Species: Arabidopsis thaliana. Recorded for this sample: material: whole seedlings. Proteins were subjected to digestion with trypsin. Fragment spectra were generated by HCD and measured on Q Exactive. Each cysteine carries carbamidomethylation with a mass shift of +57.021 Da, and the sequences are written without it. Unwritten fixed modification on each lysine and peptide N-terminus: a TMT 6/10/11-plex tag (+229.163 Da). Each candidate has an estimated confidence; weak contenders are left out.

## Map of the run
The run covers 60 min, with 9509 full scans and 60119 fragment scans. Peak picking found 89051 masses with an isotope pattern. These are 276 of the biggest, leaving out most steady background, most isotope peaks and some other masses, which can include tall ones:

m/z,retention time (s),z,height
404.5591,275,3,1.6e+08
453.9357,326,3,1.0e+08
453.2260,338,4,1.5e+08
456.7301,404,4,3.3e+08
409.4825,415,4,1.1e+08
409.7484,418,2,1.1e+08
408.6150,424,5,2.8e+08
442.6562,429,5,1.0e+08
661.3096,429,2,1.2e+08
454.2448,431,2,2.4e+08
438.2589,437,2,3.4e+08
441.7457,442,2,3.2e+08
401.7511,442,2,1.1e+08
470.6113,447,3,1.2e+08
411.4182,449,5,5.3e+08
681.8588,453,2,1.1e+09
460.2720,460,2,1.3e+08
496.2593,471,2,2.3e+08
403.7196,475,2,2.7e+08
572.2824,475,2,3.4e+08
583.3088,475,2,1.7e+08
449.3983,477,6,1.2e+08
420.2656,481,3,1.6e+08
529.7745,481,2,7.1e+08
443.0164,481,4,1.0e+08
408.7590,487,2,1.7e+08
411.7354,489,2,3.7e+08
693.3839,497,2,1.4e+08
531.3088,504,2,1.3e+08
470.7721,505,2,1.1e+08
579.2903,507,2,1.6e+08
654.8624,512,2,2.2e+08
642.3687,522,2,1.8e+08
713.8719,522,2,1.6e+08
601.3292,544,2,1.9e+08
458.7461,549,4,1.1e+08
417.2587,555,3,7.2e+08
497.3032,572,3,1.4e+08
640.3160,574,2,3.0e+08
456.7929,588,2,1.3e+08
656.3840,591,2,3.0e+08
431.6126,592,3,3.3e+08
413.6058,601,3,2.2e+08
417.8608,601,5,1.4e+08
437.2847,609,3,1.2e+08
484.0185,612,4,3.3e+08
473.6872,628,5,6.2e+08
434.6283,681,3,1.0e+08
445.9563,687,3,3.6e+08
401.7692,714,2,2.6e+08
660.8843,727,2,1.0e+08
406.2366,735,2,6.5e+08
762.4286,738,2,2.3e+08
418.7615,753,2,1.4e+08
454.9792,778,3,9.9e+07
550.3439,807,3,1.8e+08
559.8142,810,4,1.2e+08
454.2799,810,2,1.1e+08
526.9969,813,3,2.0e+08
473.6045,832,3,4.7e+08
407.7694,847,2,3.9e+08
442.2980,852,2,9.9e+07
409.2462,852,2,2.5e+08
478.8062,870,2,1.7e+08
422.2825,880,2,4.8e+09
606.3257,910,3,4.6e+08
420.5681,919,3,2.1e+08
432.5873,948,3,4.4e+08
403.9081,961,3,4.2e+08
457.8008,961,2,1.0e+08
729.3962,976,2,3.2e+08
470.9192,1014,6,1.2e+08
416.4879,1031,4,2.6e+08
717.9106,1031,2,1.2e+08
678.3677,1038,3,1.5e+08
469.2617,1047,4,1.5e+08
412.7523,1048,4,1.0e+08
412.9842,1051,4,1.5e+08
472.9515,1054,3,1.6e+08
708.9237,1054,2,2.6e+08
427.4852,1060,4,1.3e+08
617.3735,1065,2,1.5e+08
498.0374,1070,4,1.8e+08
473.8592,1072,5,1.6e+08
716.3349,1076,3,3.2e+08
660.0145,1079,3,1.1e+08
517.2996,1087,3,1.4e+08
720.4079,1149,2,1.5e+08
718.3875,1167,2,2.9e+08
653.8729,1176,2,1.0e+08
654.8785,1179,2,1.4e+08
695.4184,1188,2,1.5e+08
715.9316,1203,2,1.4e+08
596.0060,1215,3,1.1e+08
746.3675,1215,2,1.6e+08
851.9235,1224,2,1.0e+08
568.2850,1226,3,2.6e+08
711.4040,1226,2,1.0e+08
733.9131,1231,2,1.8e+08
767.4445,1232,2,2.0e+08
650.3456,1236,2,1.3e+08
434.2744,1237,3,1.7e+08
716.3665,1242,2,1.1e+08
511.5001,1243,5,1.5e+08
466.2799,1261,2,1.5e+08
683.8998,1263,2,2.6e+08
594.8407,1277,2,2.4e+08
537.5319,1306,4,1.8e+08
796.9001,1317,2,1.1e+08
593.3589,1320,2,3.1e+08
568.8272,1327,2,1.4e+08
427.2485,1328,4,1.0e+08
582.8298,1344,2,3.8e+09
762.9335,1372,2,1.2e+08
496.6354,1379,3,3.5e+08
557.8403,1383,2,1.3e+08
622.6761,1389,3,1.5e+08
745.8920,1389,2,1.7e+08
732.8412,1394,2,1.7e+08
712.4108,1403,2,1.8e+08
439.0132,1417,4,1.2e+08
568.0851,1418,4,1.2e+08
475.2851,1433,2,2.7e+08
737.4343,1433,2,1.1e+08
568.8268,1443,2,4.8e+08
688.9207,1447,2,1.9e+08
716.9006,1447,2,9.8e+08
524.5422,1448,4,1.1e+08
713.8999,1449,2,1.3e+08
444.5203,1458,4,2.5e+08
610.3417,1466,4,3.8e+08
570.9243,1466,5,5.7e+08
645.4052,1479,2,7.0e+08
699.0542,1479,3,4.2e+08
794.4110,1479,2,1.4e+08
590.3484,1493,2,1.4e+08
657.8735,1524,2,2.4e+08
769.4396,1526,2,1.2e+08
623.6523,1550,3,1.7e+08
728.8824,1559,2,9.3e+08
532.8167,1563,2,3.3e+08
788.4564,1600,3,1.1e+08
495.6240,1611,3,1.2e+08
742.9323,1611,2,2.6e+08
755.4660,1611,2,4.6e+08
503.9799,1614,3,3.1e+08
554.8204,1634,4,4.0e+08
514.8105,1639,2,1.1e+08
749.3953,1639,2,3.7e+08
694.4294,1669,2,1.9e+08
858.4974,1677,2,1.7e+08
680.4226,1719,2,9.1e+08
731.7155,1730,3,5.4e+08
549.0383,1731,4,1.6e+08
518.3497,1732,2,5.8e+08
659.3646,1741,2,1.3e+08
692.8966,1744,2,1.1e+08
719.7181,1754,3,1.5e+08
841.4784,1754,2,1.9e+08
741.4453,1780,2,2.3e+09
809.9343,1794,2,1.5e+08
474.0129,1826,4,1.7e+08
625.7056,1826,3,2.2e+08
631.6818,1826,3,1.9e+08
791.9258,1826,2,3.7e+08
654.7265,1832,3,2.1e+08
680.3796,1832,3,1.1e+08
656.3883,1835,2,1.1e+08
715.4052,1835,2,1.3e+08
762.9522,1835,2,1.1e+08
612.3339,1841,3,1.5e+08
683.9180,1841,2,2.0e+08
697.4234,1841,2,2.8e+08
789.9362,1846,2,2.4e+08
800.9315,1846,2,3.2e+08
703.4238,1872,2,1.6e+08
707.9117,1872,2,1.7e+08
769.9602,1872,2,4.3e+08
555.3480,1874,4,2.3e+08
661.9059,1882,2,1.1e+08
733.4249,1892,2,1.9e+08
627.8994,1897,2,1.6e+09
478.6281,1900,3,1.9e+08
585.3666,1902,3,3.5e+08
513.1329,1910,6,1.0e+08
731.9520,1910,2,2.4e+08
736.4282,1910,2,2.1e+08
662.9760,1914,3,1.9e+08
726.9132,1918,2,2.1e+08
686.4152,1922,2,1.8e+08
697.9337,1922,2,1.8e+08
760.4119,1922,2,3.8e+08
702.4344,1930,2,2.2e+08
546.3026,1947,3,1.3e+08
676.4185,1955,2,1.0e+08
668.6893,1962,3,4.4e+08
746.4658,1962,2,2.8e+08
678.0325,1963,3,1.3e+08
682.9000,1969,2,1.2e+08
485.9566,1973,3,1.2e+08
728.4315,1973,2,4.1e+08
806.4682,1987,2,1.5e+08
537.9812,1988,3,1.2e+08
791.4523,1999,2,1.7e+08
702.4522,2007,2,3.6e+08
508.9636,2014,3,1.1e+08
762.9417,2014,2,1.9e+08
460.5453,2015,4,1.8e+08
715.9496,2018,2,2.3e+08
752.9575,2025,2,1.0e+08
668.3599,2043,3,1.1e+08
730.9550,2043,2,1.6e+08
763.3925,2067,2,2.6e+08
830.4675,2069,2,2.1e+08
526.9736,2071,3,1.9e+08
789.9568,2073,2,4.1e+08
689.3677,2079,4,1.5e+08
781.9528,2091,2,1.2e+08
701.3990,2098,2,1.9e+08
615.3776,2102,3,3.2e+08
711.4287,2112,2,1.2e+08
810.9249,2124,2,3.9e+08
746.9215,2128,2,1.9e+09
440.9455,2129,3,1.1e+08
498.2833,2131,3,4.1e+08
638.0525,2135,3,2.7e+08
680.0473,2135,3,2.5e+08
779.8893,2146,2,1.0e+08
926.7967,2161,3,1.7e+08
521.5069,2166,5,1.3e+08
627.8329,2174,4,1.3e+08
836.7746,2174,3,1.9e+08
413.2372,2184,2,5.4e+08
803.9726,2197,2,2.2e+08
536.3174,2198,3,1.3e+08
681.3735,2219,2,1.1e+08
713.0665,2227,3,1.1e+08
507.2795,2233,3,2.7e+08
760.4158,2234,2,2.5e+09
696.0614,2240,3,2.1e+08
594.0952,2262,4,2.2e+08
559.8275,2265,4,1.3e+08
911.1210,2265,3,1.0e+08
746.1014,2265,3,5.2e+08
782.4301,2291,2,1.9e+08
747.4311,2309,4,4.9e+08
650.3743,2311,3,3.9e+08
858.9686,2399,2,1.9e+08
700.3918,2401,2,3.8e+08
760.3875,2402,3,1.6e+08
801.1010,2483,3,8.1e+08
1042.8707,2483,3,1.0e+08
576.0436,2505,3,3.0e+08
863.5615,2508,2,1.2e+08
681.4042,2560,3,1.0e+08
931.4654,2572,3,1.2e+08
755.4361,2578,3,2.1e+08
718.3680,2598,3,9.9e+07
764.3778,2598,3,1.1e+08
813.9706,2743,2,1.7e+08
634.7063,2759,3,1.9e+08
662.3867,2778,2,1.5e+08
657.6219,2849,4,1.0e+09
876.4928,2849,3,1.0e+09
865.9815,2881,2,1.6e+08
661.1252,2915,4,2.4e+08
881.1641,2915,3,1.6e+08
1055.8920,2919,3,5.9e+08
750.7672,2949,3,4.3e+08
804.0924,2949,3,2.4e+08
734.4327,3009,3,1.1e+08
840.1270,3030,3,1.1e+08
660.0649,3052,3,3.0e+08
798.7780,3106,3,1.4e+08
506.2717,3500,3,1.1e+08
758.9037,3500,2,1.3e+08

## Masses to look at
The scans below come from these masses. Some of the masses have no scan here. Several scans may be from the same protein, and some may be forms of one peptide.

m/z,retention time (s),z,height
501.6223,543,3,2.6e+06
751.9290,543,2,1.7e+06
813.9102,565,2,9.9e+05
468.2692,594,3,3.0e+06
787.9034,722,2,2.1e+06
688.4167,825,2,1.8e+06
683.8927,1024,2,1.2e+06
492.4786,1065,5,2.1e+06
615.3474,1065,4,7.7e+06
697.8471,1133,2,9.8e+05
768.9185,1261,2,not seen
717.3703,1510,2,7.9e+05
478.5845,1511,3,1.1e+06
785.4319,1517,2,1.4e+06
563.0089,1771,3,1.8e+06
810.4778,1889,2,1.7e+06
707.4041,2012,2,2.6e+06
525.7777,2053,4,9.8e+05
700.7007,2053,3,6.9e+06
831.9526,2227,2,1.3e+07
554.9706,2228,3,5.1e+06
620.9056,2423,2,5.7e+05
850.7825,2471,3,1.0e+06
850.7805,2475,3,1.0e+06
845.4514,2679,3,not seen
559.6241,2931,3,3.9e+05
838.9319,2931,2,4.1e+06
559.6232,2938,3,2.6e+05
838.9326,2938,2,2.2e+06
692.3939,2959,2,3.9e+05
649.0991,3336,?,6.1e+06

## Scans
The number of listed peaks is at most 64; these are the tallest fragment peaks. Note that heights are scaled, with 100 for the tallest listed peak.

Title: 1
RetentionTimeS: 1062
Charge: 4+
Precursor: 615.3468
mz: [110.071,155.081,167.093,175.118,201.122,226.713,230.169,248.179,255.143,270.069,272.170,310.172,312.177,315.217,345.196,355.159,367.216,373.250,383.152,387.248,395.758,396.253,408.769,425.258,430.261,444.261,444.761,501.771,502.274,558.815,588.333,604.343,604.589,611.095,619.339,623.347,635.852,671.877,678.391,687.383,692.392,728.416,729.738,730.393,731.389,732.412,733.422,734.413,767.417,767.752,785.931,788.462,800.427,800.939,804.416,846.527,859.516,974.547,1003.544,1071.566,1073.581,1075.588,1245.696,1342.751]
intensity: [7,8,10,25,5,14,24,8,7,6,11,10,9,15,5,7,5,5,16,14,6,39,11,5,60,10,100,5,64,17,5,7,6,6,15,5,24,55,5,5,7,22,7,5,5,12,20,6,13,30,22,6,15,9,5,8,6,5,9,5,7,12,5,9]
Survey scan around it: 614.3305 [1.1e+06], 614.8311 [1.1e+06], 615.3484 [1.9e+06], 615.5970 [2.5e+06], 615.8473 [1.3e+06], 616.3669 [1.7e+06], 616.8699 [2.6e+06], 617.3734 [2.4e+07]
Putative peptide: KGEN[+0.9840]DLPGLTDTEKPR
Probability correct: 0.99
Peak labels: internal-PG 155.081 | y1 175.118 | whole tag 230.169 | y2-NH3 255.143 | y2 272.170 | y3^2+ 315.217 | b3^2+ 387.248 | y5^2+ 430.261 | b4^2+ 444.761 | b5^2+ 502.274 | b6^2+ 558.815 | precursor-NH3^4+ 611.095 | y9^2+ 623.347 | b8^2+ 635.852 | y10^2+ 671.877 | b9^2+ 692.392 | y11^2+ 728.416 | b14^3+ 729.738 | y12^2+ 785.931 | b11^2+ 800.427 | b11^2+ M+1 800.939 | y5 859.516 | y6 974.547 | b5 1003.544 | y7 1075.588 | y9 1245.696 | y10 1342.751

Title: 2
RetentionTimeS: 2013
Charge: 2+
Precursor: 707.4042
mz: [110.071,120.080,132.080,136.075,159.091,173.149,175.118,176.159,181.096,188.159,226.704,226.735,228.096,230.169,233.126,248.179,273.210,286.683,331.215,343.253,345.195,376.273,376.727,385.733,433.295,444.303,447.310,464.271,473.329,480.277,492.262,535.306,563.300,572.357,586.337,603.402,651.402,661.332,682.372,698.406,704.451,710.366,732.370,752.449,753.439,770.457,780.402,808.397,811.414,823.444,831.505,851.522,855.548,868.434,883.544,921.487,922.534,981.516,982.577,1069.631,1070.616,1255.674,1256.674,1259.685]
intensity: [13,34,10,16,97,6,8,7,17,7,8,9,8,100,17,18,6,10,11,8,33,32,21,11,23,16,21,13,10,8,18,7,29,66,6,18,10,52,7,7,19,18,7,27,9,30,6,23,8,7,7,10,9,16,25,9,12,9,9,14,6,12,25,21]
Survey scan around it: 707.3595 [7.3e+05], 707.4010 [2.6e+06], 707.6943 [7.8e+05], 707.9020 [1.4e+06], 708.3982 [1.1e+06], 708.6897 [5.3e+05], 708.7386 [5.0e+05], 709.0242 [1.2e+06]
Putative peptide: DFAFTGLGK
Probability correct: 0.99
Peak labels: imm F 120.080 | whole tag 230.169 | b1 345.195 | y1 376.273 | y2 433.295 | a2 464.271 | b2 492.262 | y8^2+ 535.306 | b3 563.300 | y4 603.402 | a4 682.372 | precursor-H2O^2+ 698.406 | y5 704.451 | b4 710.366 | b5 811.414 | y6 851.522 | b6 868.434 | b7 981.516 | y8 1069.631

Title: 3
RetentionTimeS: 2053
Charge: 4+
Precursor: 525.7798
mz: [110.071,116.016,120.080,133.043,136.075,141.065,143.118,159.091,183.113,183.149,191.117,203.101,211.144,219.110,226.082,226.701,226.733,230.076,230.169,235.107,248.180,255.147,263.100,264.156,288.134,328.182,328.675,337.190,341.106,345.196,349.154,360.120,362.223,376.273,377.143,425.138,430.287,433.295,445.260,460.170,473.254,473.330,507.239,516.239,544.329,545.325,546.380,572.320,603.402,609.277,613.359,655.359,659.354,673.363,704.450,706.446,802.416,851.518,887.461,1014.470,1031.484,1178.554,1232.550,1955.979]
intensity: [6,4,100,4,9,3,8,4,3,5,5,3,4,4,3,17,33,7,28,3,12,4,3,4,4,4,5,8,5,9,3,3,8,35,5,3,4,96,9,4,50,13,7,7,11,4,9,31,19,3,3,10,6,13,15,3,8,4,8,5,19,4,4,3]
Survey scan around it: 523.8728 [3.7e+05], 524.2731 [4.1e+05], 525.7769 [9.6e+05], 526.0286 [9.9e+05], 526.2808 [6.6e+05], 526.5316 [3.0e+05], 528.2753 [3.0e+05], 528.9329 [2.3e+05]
Compared with scan 2, the neutral mass is about 686.30 Da heavier. Recurring here: scan 2's b1, y1, y2, y4, y5 and y6. Moved by the same mass: scan 2's b2 to 1178.554 (b8 here).
Putative peptide: DQVTENDFAFTGLGK
Probability correct: 0.99
Peak labels: imm F 120.080 | internal-FA-CO 191.117 | internal-FA 219.110 | internal-ND 230.076 | whole tag 230.169 | internal-DF-CO 235.107 | internal-DF 263.100 | b1 345.196 | y1 376.273 | internal-NDF 377.143 | y2 433.295 | a2 445.260 | internal-TEND 460.170 | b2 473.254 | a3 544.329 | a3 M+1 545.325 | y3 546.380 | b3 572.320 | y4 603.402 | b4-H2O 655.359 | b4 673.363 | y5 704.450 | b5 802.416 | y6 851.518 | b7-NH3 1014.470 | b7 1031.484 | b8 1178.554 | b9-NH3 1232.550

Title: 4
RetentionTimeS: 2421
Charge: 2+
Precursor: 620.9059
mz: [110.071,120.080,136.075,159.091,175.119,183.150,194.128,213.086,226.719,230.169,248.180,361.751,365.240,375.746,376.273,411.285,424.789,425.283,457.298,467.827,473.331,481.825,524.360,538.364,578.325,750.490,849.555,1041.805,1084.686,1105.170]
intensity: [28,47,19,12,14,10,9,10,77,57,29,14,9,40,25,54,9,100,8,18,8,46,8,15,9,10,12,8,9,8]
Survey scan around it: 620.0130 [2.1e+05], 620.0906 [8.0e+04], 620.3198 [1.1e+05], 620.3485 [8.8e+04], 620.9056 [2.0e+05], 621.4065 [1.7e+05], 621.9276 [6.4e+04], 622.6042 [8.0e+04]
Putative peptide: unknown

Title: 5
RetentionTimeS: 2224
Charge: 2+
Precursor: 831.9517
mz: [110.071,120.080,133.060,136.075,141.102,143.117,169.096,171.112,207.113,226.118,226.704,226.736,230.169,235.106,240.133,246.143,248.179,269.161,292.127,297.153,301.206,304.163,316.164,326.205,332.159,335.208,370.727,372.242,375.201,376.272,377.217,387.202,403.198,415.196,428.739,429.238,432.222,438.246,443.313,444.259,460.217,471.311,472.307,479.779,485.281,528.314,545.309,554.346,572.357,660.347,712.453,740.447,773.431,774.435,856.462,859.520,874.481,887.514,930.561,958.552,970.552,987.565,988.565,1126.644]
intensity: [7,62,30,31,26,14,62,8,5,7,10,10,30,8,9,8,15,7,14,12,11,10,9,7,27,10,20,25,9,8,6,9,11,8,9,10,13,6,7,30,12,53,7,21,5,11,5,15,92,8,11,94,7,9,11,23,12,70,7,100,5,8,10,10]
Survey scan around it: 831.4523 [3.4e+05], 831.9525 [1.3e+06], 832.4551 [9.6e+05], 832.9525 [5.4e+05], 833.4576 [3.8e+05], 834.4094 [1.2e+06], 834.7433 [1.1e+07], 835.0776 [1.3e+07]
Putative peptide: AAVTPAFAPAYAGIN
Probability correct: 0.99
Peak labels: imm F 120.080 | y1 133.060 | imm Y 136.075 | internal-PA-CO 141.102 | internal-AV-CO 143.117 | internal-PA 169.096 | internal-AV 171.112 | internal-AY-CO 207.113 | whole tag 230.169 | internal-AY 235.106 | internal-APA 240.133 | y2 246.143 | internal-YAG 292.127 | b1 301.206 | internal-PAF 316.164 | internal-PAY 332.159 | b2 372.242 | internal-PAFA 387.202 | internal-APAY 403.198 | a3 443.313 | internal-PAYAG 460.217 | b3 471.311 | b3 M+1 472.307 | b4-H2O 554.346 | b4 572.357 | a6 712.453 | b6 740.447 | a7 859.520 | b7 887.514 | a8 930.561 | b8 958.552 | b10 1126.644

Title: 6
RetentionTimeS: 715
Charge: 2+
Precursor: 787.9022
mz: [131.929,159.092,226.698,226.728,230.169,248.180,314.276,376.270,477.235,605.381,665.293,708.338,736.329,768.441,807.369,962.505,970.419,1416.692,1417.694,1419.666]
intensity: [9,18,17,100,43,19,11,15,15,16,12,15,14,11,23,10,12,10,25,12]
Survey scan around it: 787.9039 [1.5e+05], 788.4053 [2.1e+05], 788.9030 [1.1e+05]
Putative peptide: SCMGAAYGTAK
Probability correct: 0.99
Peak labels: whole tag 230.169 | y1 376.270 | b2 477.235 | y4 605.381 | b4 665.293 | a5 708.338 | b5 736.329 | y5 768.441 | b6 807.369 | b7 970.419

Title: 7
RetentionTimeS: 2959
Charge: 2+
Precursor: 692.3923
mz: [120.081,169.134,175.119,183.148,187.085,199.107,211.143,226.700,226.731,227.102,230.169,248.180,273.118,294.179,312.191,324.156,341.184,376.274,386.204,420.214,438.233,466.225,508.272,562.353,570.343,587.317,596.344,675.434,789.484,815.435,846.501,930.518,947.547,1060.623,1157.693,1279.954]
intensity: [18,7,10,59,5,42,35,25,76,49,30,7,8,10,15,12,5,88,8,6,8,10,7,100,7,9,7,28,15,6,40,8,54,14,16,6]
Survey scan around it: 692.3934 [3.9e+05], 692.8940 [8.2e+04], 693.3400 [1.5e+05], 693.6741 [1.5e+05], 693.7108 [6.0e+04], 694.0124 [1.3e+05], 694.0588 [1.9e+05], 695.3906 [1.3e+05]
Putative peptide: no peptide assigned

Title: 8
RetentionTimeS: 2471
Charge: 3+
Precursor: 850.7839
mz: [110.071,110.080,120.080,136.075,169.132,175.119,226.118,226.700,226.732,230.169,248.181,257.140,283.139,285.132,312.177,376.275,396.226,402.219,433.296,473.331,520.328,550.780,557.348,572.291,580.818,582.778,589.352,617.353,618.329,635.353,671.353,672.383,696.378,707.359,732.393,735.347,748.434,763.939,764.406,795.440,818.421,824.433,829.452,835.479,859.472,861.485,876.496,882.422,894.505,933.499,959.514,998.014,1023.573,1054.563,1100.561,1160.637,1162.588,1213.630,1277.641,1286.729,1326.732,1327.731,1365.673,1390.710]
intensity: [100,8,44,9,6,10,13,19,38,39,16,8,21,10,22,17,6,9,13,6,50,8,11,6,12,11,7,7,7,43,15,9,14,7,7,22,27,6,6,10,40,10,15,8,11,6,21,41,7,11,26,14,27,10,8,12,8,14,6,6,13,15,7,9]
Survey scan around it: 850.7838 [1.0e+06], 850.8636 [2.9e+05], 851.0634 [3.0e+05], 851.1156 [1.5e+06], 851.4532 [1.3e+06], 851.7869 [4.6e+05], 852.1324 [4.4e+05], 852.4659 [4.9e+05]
Putative peptide: GDSM[+15.9949]VFPQGLLHFQLN[+0.9840]SGK
Probability correct: 0.99
Peak labels: imm H 110.071 | imm F 120.080 | internal-PQ 226.118 | whole tag 230.169 | internal-HF-CO 257.140 | internal-PQG 283.139 | internal-HF 285.132 | y1 376.275 | internal-PQGL 396.226 | b2 402.219 | y2 433.296 | y3 520.328 | y8-NH3^2+ 572.291 | y8^2+ 580.818 | y4-H2O 617.353 | y4-NH3 618.329 | y4 635.353 | b5-CH4SO 671.353 | a5 707.359 | b5 735.347 | y5 748.434 | b12^2+ 764.406 | b6-CH4SO 818.421 | precursor-CH4SO^3+ 829.452 | y6-NH3 859.472 | y6 876.496 | b6 882.422 | y7 1023.573 | b9-CH4SO 1100.561 | y8 1160.637 | b10-CH4SO 1213.630 | b10 1277.641 | b11-CH4SO 1326.732 | b11-CH4SO M+1 1327.731 | b11 1390.710

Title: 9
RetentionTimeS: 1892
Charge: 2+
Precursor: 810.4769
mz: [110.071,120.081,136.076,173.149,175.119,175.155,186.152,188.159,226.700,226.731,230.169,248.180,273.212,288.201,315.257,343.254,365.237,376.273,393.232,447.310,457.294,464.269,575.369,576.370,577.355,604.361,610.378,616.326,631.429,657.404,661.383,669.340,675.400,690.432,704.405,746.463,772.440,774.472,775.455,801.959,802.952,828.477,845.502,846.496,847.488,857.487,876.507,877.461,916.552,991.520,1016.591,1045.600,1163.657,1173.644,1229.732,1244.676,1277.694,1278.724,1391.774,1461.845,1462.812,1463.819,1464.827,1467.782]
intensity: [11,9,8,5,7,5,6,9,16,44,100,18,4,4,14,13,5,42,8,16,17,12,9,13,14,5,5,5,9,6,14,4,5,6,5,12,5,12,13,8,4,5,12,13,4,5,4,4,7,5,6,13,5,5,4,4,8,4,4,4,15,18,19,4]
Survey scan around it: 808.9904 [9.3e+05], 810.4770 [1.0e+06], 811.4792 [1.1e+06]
Putative peptide: LNFGLAAEQAK
Probability correct: 0.99
Peak labels: imm F 120.081 | whole tag 230.169 | a1 315.257 | b1 343.254 | y1 376.273 | y2 447.310 | b2 457.294 | y3 575.369 | a3 576.370 | b3 604.361 | b4 661.383 | y4 704.405 | a5 746.463 | b5 774.472 | y5 775.455 | precursor-NH3^2+ 801.959 | b6-NH3 828.477 | b6 845.502 | y6 846.496 | y6 M+1 847.488 | b7 916.552 | y8 1016.591 | b8 1045.600 | y9 1163.657 | b9 1173.644 | b10 1244.676 | y10 1277.694

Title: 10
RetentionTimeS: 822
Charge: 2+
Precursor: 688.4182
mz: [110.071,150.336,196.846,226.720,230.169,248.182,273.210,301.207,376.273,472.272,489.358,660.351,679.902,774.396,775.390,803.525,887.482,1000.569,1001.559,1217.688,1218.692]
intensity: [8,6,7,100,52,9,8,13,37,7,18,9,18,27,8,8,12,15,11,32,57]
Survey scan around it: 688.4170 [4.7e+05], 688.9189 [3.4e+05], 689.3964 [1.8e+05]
Putative peptide: AGNTSNIIK
Probability correct: 0.98
Peak labels: whole tag 230.169 | a1 273.210 | b1 301.207 | y1 376.273 | b3 472.272 | y2 489.358 | b5 660.351 | precursor-NH3^2+ 679.902 | b6 774.396 | b6 M+1 775.390 | y5 803.525 | b7 887.482 | b8 1000.569 | b8 M+1 1001.559

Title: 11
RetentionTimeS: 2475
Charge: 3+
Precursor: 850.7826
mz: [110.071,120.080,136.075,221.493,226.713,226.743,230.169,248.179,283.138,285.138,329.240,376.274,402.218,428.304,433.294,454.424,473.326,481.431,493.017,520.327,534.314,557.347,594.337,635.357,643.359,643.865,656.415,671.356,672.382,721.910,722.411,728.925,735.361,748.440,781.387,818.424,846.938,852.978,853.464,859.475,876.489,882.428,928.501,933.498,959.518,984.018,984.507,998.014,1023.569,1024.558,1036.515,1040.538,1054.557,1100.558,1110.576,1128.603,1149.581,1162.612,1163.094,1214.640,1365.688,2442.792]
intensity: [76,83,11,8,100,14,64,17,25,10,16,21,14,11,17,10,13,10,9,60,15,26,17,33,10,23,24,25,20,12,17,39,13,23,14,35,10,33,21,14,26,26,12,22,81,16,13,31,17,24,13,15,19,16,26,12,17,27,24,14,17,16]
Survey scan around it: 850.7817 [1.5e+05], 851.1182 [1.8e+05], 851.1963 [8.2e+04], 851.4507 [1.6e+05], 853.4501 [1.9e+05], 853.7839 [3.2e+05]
The same precursor as scan 8 and at about the same time. The peaks in common include that scan's b6, y1, y2, y3, y4, y5, y6 and y7.
Putative peptide: GDSM[+15.9949]VFPQGLLHFQLN[+0.9840]SGK
Probability correct: 0.99
Peak labels: imm H 110.071 | imm F 120.080 | whole tag 230.169 | internal-PQG 283.138 | y1 376.274 | b2 402.218 | y2 433.294 | y3 520.327 | y4 635.357 | b5-CH4SO 671.356 | y11^2+ 722.411 | b5 735.361 | y5 748.440 | b6-CH4SO 818.424 | y6-NH3 859.475 | y6 876.489 | b6 882.428 | y7 1023.569 | b9-CH4SO 1100.558

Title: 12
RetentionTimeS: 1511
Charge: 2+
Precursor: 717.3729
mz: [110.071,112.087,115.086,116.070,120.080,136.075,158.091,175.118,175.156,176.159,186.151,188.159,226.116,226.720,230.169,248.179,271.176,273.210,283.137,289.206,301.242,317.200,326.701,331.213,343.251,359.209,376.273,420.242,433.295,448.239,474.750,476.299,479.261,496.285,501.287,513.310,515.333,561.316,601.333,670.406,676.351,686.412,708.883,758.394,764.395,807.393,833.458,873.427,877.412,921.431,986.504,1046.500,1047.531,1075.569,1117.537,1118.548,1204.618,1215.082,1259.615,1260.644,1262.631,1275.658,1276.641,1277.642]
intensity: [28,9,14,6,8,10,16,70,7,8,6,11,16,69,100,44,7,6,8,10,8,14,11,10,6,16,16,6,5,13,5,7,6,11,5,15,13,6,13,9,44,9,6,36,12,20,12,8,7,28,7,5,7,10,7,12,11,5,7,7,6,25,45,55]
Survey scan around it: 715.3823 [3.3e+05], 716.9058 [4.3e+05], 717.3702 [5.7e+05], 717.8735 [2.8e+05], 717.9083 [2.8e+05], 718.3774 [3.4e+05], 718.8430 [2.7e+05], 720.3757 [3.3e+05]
Putative peptide: SMLDMNPQLR
Probability correct: 0.99
Peak labels: imm R-NH3 112.087 | y1-NH3 158.091 | y1 175.118 | whole tag 230.169 | y2-NH3 271.176 | a1 289.206 | b1 317.200 | a2 420.242 | b2 448.239 | y4-NH3 496.285 | y4 513.310 | b3 561.316 | b4 676.351 | y6 758.394 | b5 807.393 | y7 873.427 | b6 921.431 | y8 986.504 | y9 1117.537 | b9 1259.615

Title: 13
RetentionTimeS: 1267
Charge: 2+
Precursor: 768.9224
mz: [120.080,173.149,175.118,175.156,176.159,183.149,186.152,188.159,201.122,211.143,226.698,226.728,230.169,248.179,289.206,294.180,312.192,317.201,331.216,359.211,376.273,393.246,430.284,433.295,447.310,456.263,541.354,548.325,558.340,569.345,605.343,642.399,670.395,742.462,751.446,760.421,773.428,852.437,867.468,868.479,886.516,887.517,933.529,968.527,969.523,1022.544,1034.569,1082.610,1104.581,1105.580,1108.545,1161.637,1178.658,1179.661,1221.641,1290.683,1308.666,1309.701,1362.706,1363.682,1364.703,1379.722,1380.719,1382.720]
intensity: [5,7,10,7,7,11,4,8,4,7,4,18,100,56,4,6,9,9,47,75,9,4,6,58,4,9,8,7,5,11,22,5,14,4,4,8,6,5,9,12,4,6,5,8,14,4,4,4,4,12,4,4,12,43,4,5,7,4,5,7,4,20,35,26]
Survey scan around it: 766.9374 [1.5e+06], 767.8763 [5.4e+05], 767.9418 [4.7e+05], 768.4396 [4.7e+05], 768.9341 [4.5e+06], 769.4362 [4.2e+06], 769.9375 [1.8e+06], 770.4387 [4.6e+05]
Putative peptide: EEERIM[+15.9949]AGK
Probability correct: 0.75
Peak labels: whole tag 230.169 | a1 331.216 | b1 359.211 | y1 376.273 | y2 433.295 | precursor-NH3^2+ 760.421 | b4 773.428 | b5-H2O 868.479 | b5 886.516 | b6-CH4SO 969.523 | b7 1104.581 | y8-NH3 1161.637 | y8 1178.658

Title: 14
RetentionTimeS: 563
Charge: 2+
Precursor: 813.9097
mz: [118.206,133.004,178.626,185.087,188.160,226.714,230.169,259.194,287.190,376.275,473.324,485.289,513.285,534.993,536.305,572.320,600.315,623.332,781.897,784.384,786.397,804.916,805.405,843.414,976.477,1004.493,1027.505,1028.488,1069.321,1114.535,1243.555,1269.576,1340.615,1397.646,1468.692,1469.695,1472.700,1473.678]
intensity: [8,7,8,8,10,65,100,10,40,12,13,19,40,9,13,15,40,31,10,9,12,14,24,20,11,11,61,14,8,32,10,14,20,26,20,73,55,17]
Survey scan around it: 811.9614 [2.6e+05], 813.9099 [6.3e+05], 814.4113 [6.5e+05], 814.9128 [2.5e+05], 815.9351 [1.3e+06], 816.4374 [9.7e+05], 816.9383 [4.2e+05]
Putative peptide: GPQ[+0.9840]SPSGYSCK
Probability correct: 0.98
Peak labels: internal-SP 185.087 | whole tag 230.169 | a1 259.194 | b1 287.190 | y1 376.275 | a3 485.289 | b3 513.285 | y2 536.305 | a4 572.320 | b4 600.315 | y3 623.332 | b6 784.384 | y4 786.397 | precursor-H2O^2+ 804.916 | precursor-NH3^2+ 805.405 | y5 843.414 | a8 976.477 | b8 1004.493 | y7 1027.505 | y8 1114.535 | y9 1243.555 | y10 1340.615

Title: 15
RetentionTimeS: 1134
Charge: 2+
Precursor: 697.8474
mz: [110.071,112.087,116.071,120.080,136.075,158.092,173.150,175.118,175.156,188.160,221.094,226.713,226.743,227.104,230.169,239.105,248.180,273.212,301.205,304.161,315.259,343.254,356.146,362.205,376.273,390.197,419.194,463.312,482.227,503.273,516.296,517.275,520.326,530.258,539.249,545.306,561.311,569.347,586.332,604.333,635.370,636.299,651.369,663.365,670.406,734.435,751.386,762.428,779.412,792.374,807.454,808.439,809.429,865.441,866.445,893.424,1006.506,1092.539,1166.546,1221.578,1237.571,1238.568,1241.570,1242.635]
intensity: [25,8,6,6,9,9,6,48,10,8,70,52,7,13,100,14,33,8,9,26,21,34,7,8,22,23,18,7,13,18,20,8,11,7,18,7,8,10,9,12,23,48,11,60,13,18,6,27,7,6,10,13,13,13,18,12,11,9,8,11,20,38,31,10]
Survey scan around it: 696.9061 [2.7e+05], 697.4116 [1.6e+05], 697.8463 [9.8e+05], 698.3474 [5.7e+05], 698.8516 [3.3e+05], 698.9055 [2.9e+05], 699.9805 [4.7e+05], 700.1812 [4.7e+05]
Putative peptide: CLTFGGPEER
Probability correct: 0.99
Peak labels: imm R-NH3 112.087 | imm F 120.080 | y1-NH3 158.092 | y1 175.118 | whole tag 230.169 | y2 304.161 | a1 362.205 | b1 390.197 | b2 503.273 | y4 530.258 | b3-H2O 586.332 | b3 604.333 | b4 751.386 | b5 808.439 | b5 M+1 809.429 | b6 865.441

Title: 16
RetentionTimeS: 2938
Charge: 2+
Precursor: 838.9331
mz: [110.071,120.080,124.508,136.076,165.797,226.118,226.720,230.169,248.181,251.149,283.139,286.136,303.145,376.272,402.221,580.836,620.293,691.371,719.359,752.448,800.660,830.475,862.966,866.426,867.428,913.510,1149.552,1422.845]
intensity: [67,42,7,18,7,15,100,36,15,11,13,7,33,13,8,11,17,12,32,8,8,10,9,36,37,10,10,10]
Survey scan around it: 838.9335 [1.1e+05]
Putative peptide: GDSMVFPQGLLHF
Probability correct: 0.90
Peak labels: imm H 110.071 | imm F 120.080 | whole tag 230.169 | internal-PQG 283.139 | y2 303.145 | b2 402.221 | b4 620.293 | a5 691.371 | b5 719.359 | b6 866.426 | b6 M+1 867.428

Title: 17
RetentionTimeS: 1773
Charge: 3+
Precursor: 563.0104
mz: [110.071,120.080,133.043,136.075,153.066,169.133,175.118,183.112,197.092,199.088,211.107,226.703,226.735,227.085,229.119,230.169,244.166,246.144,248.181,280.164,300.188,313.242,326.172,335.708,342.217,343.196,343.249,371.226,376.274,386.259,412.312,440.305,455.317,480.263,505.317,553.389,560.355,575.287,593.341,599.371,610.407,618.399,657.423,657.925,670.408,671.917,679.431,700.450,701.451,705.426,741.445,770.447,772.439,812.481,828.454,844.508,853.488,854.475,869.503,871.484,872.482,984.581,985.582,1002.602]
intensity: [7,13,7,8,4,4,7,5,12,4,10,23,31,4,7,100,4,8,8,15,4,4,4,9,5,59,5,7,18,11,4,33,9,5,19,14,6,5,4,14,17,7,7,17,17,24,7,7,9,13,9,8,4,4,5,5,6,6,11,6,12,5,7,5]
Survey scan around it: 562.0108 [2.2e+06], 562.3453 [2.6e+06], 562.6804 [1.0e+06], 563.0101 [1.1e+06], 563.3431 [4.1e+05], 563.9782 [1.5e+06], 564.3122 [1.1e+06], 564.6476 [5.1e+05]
Putative peptide: VAGAAAAAGLSLEK
Probability correct: 0.99
Peak labels: whole tag 230.169 | y1 376.274 | y2 505.317 | b5 599.371 | y3 618.399 | b6 670.408 | y4 705.426 | b7 741.445 | b8 812.481 | b9 869.503

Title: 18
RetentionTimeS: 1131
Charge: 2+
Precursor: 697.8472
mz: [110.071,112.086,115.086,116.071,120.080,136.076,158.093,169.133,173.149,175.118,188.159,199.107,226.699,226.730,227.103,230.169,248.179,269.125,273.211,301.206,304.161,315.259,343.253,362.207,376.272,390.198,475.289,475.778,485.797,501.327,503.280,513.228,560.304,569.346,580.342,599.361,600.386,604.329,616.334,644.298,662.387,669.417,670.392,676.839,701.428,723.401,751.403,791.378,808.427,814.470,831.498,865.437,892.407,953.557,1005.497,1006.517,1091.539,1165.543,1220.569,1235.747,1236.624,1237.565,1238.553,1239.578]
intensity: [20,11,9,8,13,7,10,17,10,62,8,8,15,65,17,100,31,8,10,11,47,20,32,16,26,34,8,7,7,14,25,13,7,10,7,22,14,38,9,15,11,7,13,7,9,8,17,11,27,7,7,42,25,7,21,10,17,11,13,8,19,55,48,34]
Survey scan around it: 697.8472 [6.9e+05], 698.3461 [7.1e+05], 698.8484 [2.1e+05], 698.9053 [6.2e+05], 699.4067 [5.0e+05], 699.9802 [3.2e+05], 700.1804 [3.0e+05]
The same precursor as scan 15 and at about the same time. The peaks in common include scan 15's b1, b2, b3, b4, b5, b6, y1 and y2.
Putative peptide: CLTFGGPEER
Probability correct: 0.99
Peak labels: imm R-NH3 112.086 | imm F 120.080 | y1-NH3 158.093 | y1 175.118 | whole tag 230.169 | y2 304.161 | a1 362.207 | b1 390.198 | a2 475.289 | b2 503.280 | y4-NH3 513.228 | b3 604.329 | y6 644.298 | a4 723.401 | b4 751.403 | y7 791.378 | b5 808.427 | b6 865.437 | y8 892.407 | y9 1005.497 | b8 1091.539 | b9 1220.569

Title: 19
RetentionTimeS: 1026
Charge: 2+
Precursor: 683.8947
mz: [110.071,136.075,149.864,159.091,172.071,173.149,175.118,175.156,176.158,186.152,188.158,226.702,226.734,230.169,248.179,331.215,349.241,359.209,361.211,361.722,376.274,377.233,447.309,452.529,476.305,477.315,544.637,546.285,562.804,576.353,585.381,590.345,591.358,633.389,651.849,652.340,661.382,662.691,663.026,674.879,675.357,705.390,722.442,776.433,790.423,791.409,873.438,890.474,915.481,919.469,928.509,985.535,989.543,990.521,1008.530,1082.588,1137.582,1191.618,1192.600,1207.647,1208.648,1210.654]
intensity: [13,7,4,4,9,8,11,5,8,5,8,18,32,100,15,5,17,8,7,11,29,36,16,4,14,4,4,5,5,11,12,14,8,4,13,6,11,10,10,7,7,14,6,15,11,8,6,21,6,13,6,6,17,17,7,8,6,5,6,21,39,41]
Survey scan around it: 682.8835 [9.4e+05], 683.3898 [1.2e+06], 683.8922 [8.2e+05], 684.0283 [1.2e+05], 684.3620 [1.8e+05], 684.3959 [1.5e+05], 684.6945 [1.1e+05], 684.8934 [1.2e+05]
Putative peptide: FVNAEEAK picked at isotope +1
Probability correct: 0.99
Peak labels: whole tag 230.169 | a1 349.241 | y1 376.274 | b1 377.233 | y2 447.309 | b2 476.305 | b2 M+1 477.315 | y3 576.353 | b3 590.345 | b3 M+1 591.358 | a4 633.389 | b4 661.382 | precursor-NH3^2+ 674.879 | y4 705.390 | y5 776.433 | b5 790.423 | y6-NH3 873.438 | y6 890.474 | b6 919.469 | y7 989.543

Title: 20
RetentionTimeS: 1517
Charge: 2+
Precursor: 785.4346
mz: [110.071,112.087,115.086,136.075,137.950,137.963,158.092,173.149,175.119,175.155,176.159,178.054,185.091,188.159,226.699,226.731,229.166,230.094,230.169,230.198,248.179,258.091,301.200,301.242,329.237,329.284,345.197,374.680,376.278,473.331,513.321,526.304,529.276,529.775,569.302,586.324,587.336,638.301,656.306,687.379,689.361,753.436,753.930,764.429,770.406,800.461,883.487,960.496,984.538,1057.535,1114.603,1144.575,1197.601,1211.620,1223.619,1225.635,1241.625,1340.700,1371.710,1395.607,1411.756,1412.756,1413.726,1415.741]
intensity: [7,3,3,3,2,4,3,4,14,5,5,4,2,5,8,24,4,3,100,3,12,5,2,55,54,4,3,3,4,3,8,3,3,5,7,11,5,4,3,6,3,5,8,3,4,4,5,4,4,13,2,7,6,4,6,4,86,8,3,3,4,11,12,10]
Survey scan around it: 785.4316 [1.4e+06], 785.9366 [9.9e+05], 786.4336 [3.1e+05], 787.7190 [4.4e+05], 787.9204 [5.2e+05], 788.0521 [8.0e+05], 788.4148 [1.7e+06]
Putative peptide: VPSPCLTPIGSGR
Probability correct: 0.99
Peak labels: imm R-NH3 112.087 | y1-NH3 158.092 | y1 175.119 | internal-PS 185.091 | internal-PC-CO 230.094 | whole tag 230.169 | internal-PC 258.091 | a1 301.242 | b1 329.237 | b3 513.321 | y10^2+ 529.276 | y6-NH3 569.302 | y6 586.324 | y6 M+1 587.336 | internal-PSPCLT 656.306 | y7 687.379 | b5 770.406 | y8 800.461 | b6 883.487 | y9 960.496 | b7 984.538 | y10 1057.535 | y11 1144.575 | y12-H2O 1223.619 | y12 1241.625

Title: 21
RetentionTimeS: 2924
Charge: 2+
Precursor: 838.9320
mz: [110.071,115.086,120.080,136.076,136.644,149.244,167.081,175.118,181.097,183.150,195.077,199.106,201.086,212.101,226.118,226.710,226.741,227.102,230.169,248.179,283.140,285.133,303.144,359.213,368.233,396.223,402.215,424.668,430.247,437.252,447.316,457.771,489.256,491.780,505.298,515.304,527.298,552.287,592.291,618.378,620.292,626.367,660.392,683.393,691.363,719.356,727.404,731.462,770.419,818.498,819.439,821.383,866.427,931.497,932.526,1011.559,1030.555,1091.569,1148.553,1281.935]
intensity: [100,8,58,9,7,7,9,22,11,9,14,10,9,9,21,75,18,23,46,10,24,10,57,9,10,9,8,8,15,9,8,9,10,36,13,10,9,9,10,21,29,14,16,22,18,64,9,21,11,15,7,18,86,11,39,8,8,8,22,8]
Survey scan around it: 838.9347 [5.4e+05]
The same precursor as scan 16 and at about the same time. Recurring here: that scan's b2, b4, b5, b6 and y2.
Putative peptide: GDSMVFPQGLLHF
Probability correct: 0.99
Peak labels: imm H 110.071 | imm F 120.080 | whole tag 230.169 | internal-PQG 283.140 | y2-H2O 285.133 | y2 303.144 | internal-PQGL 396.223 | b2 402.215 | b3 489.256 | a4 592.291 | b4 620.292 | a5 691.363 | b5 719.356 | b6 866.427 | b9 1148.553

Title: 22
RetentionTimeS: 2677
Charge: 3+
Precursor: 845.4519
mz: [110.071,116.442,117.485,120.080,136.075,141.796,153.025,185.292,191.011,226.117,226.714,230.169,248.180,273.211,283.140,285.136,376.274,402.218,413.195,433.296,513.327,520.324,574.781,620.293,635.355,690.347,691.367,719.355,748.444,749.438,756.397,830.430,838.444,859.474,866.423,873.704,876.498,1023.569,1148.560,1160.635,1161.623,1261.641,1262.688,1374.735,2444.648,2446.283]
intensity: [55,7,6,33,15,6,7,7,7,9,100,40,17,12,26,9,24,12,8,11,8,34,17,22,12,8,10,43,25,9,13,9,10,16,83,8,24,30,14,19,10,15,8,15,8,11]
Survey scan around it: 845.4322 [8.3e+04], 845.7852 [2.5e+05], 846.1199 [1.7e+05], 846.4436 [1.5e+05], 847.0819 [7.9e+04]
Compared with scan 11, this peptide measures about 15.99 Da lighter. Recurring here: scan 11's b2, y1, y2, y3, y4, y5, y6 and y7. Shifted by that mass: scan 11's b5 to 719.355, b6 to 866.423.
Putative peptide: GDSMVFPQGLLHFQLN[+0.9840]SGK
Probability correct: 0.99
Peak labels: imm H 110.071 | imm F 120.080 | internal-PQ 226.117 | whole tag 230.169 | internal-PQG 283.140 | internal-HF 285.136 | y1 376.274 | b2 402.218 | internal-HFQ 413.195 | y2 433.296 | y3 520.324 | b4 620.293 | y4 635.355 | a5 691.367 | b5 719.355 | y5 748.444 | y5 M+1 749.438 | b12^2+ 756.397 | a6 838.444 | y6-NH3 859.474 | b6 866.423 | y6 876.498 | y7 1023.569 | b9 1148.560 | y8 1160.635 | y8 M+1 1161.623 | b10 1261.641 | b11 1374.735

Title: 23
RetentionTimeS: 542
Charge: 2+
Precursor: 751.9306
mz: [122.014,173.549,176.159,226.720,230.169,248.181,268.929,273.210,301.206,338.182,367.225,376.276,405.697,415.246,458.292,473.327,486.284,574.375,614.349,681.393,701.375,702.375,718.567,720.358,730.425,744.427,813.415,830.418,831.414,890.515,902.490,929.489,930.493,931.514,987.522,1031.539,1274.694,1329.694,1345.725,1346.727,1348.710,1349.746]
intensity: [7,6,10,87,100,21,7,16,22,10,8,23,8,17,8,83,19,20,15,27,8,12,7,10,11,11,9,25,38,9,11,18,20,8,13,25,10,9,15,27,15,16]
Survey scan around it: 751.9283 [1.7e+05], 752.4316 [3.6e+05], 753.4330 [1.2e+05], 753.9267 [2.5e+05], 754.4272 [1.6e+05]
Putative peptide: ANAQSEVTPK
Probability correct: 0.99
Peak labels: whole tag 230.169 | a1 273.210 | b1 301.206 | y1 376.276 | b2 415.246 | a3 458.292 | y2 473.327 | b3 486.284 | y3 574.375 | b4 614.349 | b5 701.375 | b6 830.418 | b7 929.489 | b7 M+1 930.493

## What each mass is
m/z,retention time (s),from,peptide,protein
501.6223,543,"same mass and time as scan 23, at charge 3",ANAQSEVTPK,Glutamate decarboxylase (A0A7G2ER20)
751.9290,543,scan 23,ANAQSEVTPK,Glutamate decarboxylase (A0A7G2ER20)
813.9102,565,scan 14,GPQ[+0.9840]SPSGYSCK,GER3
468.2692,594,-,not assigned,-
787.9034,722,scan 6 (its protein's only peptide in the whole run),SCMGAAYGTAK,VHA-c2 (or a close relative) (rests on one peptide)
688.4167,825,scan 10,AGNTSNIIK,GER3
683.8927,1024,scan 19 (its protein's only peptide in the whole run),FVNAEEAK picked at isotope +1,STR9 (rests on one peptide)
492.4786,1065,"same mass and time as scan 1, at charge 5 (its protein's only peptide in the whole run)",KGEN[+0.9840]DLPGLTDTEKPR,RPS6A (rests on one peptide)
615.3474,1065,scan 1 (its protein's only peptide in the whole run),KGEN[+0.9840]DLPGLTDTEKPR,RPS6A (rests on one peptide)
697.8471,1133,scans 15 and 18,CLTFGGPEER,APUM1 (or a close relative)
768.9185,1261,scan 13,EEERIM[+15.9949]AGK (uncertain),-
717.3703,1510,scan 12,SMLDMNPQLR,DSK2A
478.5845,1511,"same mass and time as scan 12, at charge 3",SMLDMNPQLR,DSK2A
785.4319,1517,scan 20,VPSPCLTPIGSGR,APUM1 (or a close relative)
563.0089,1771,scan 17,VAGAAAAAGLSLEK,Glutamate decarboxylase (A0A7G2ER20)
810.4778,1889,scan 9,LNFGLAAEQAK,Glutamate decarboxylase (A0A7G2ER20)
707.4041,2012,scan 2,DFAFTGLGK,a variant or close relative of GER3
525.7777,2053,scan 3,DQVTENDFAFTGLGK,a variant or close relative of GER3
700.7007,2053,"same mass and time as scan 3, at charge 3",DQVTENDFAFTGLGK,a variant or close relative of GER3
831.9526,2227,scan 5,AAVTPAFAPAYAGIN,GER3
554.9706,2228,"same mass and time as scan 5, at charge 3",AAVTPAFAPAYAGIN,GER3
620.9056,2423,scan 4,not assigned,-
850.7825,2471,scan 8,GDSM[+15.9949]VFPQGLLHFQLN[+0.9840]SGK,GER3
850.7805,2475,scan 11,GDSM[+15.9949]VFPQGLLHFQLN[+0.9840]SGK,GER3
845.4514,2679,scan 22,GDSMVFPQGLLHFQLN[+0.9840]SGK,GER3
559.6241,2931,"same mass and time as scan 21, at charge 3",GDSMVFPQGLLHF,GER3
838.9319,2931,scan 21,GDSMVFPQGLLHF,GER3
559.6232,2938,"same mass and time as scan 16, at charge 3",GDSMVFPQGLLHF,GER3
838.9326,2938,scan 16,GDSMVFPQGLLHF,GER3
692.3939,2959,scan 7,not assigned,-
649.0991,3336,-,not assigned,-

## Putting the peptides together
- Scans 2, 3, 5, 8, 10, 11, 14, 16, 21 and 22: 7 peptides of Germin-like protein subfamily 3 member 3 (GER3, P94072) or of its close relatives.
- Scans 9, 17 and 23: 3 peptides of Glutamate decarboxylase (AT9943_LOCUS11328, A0A7G2ER20). These scans cover residues 137-147, 185-198 and 490-499 of its 1102 residues.
- Scans 15, 18 and 20: 2 peptides of Pumilio homolog 1 (APUM1, Q9ZW07). These scans cover residues 270-282 and 868-877 of its 968 residues. Each could also come from a close relative.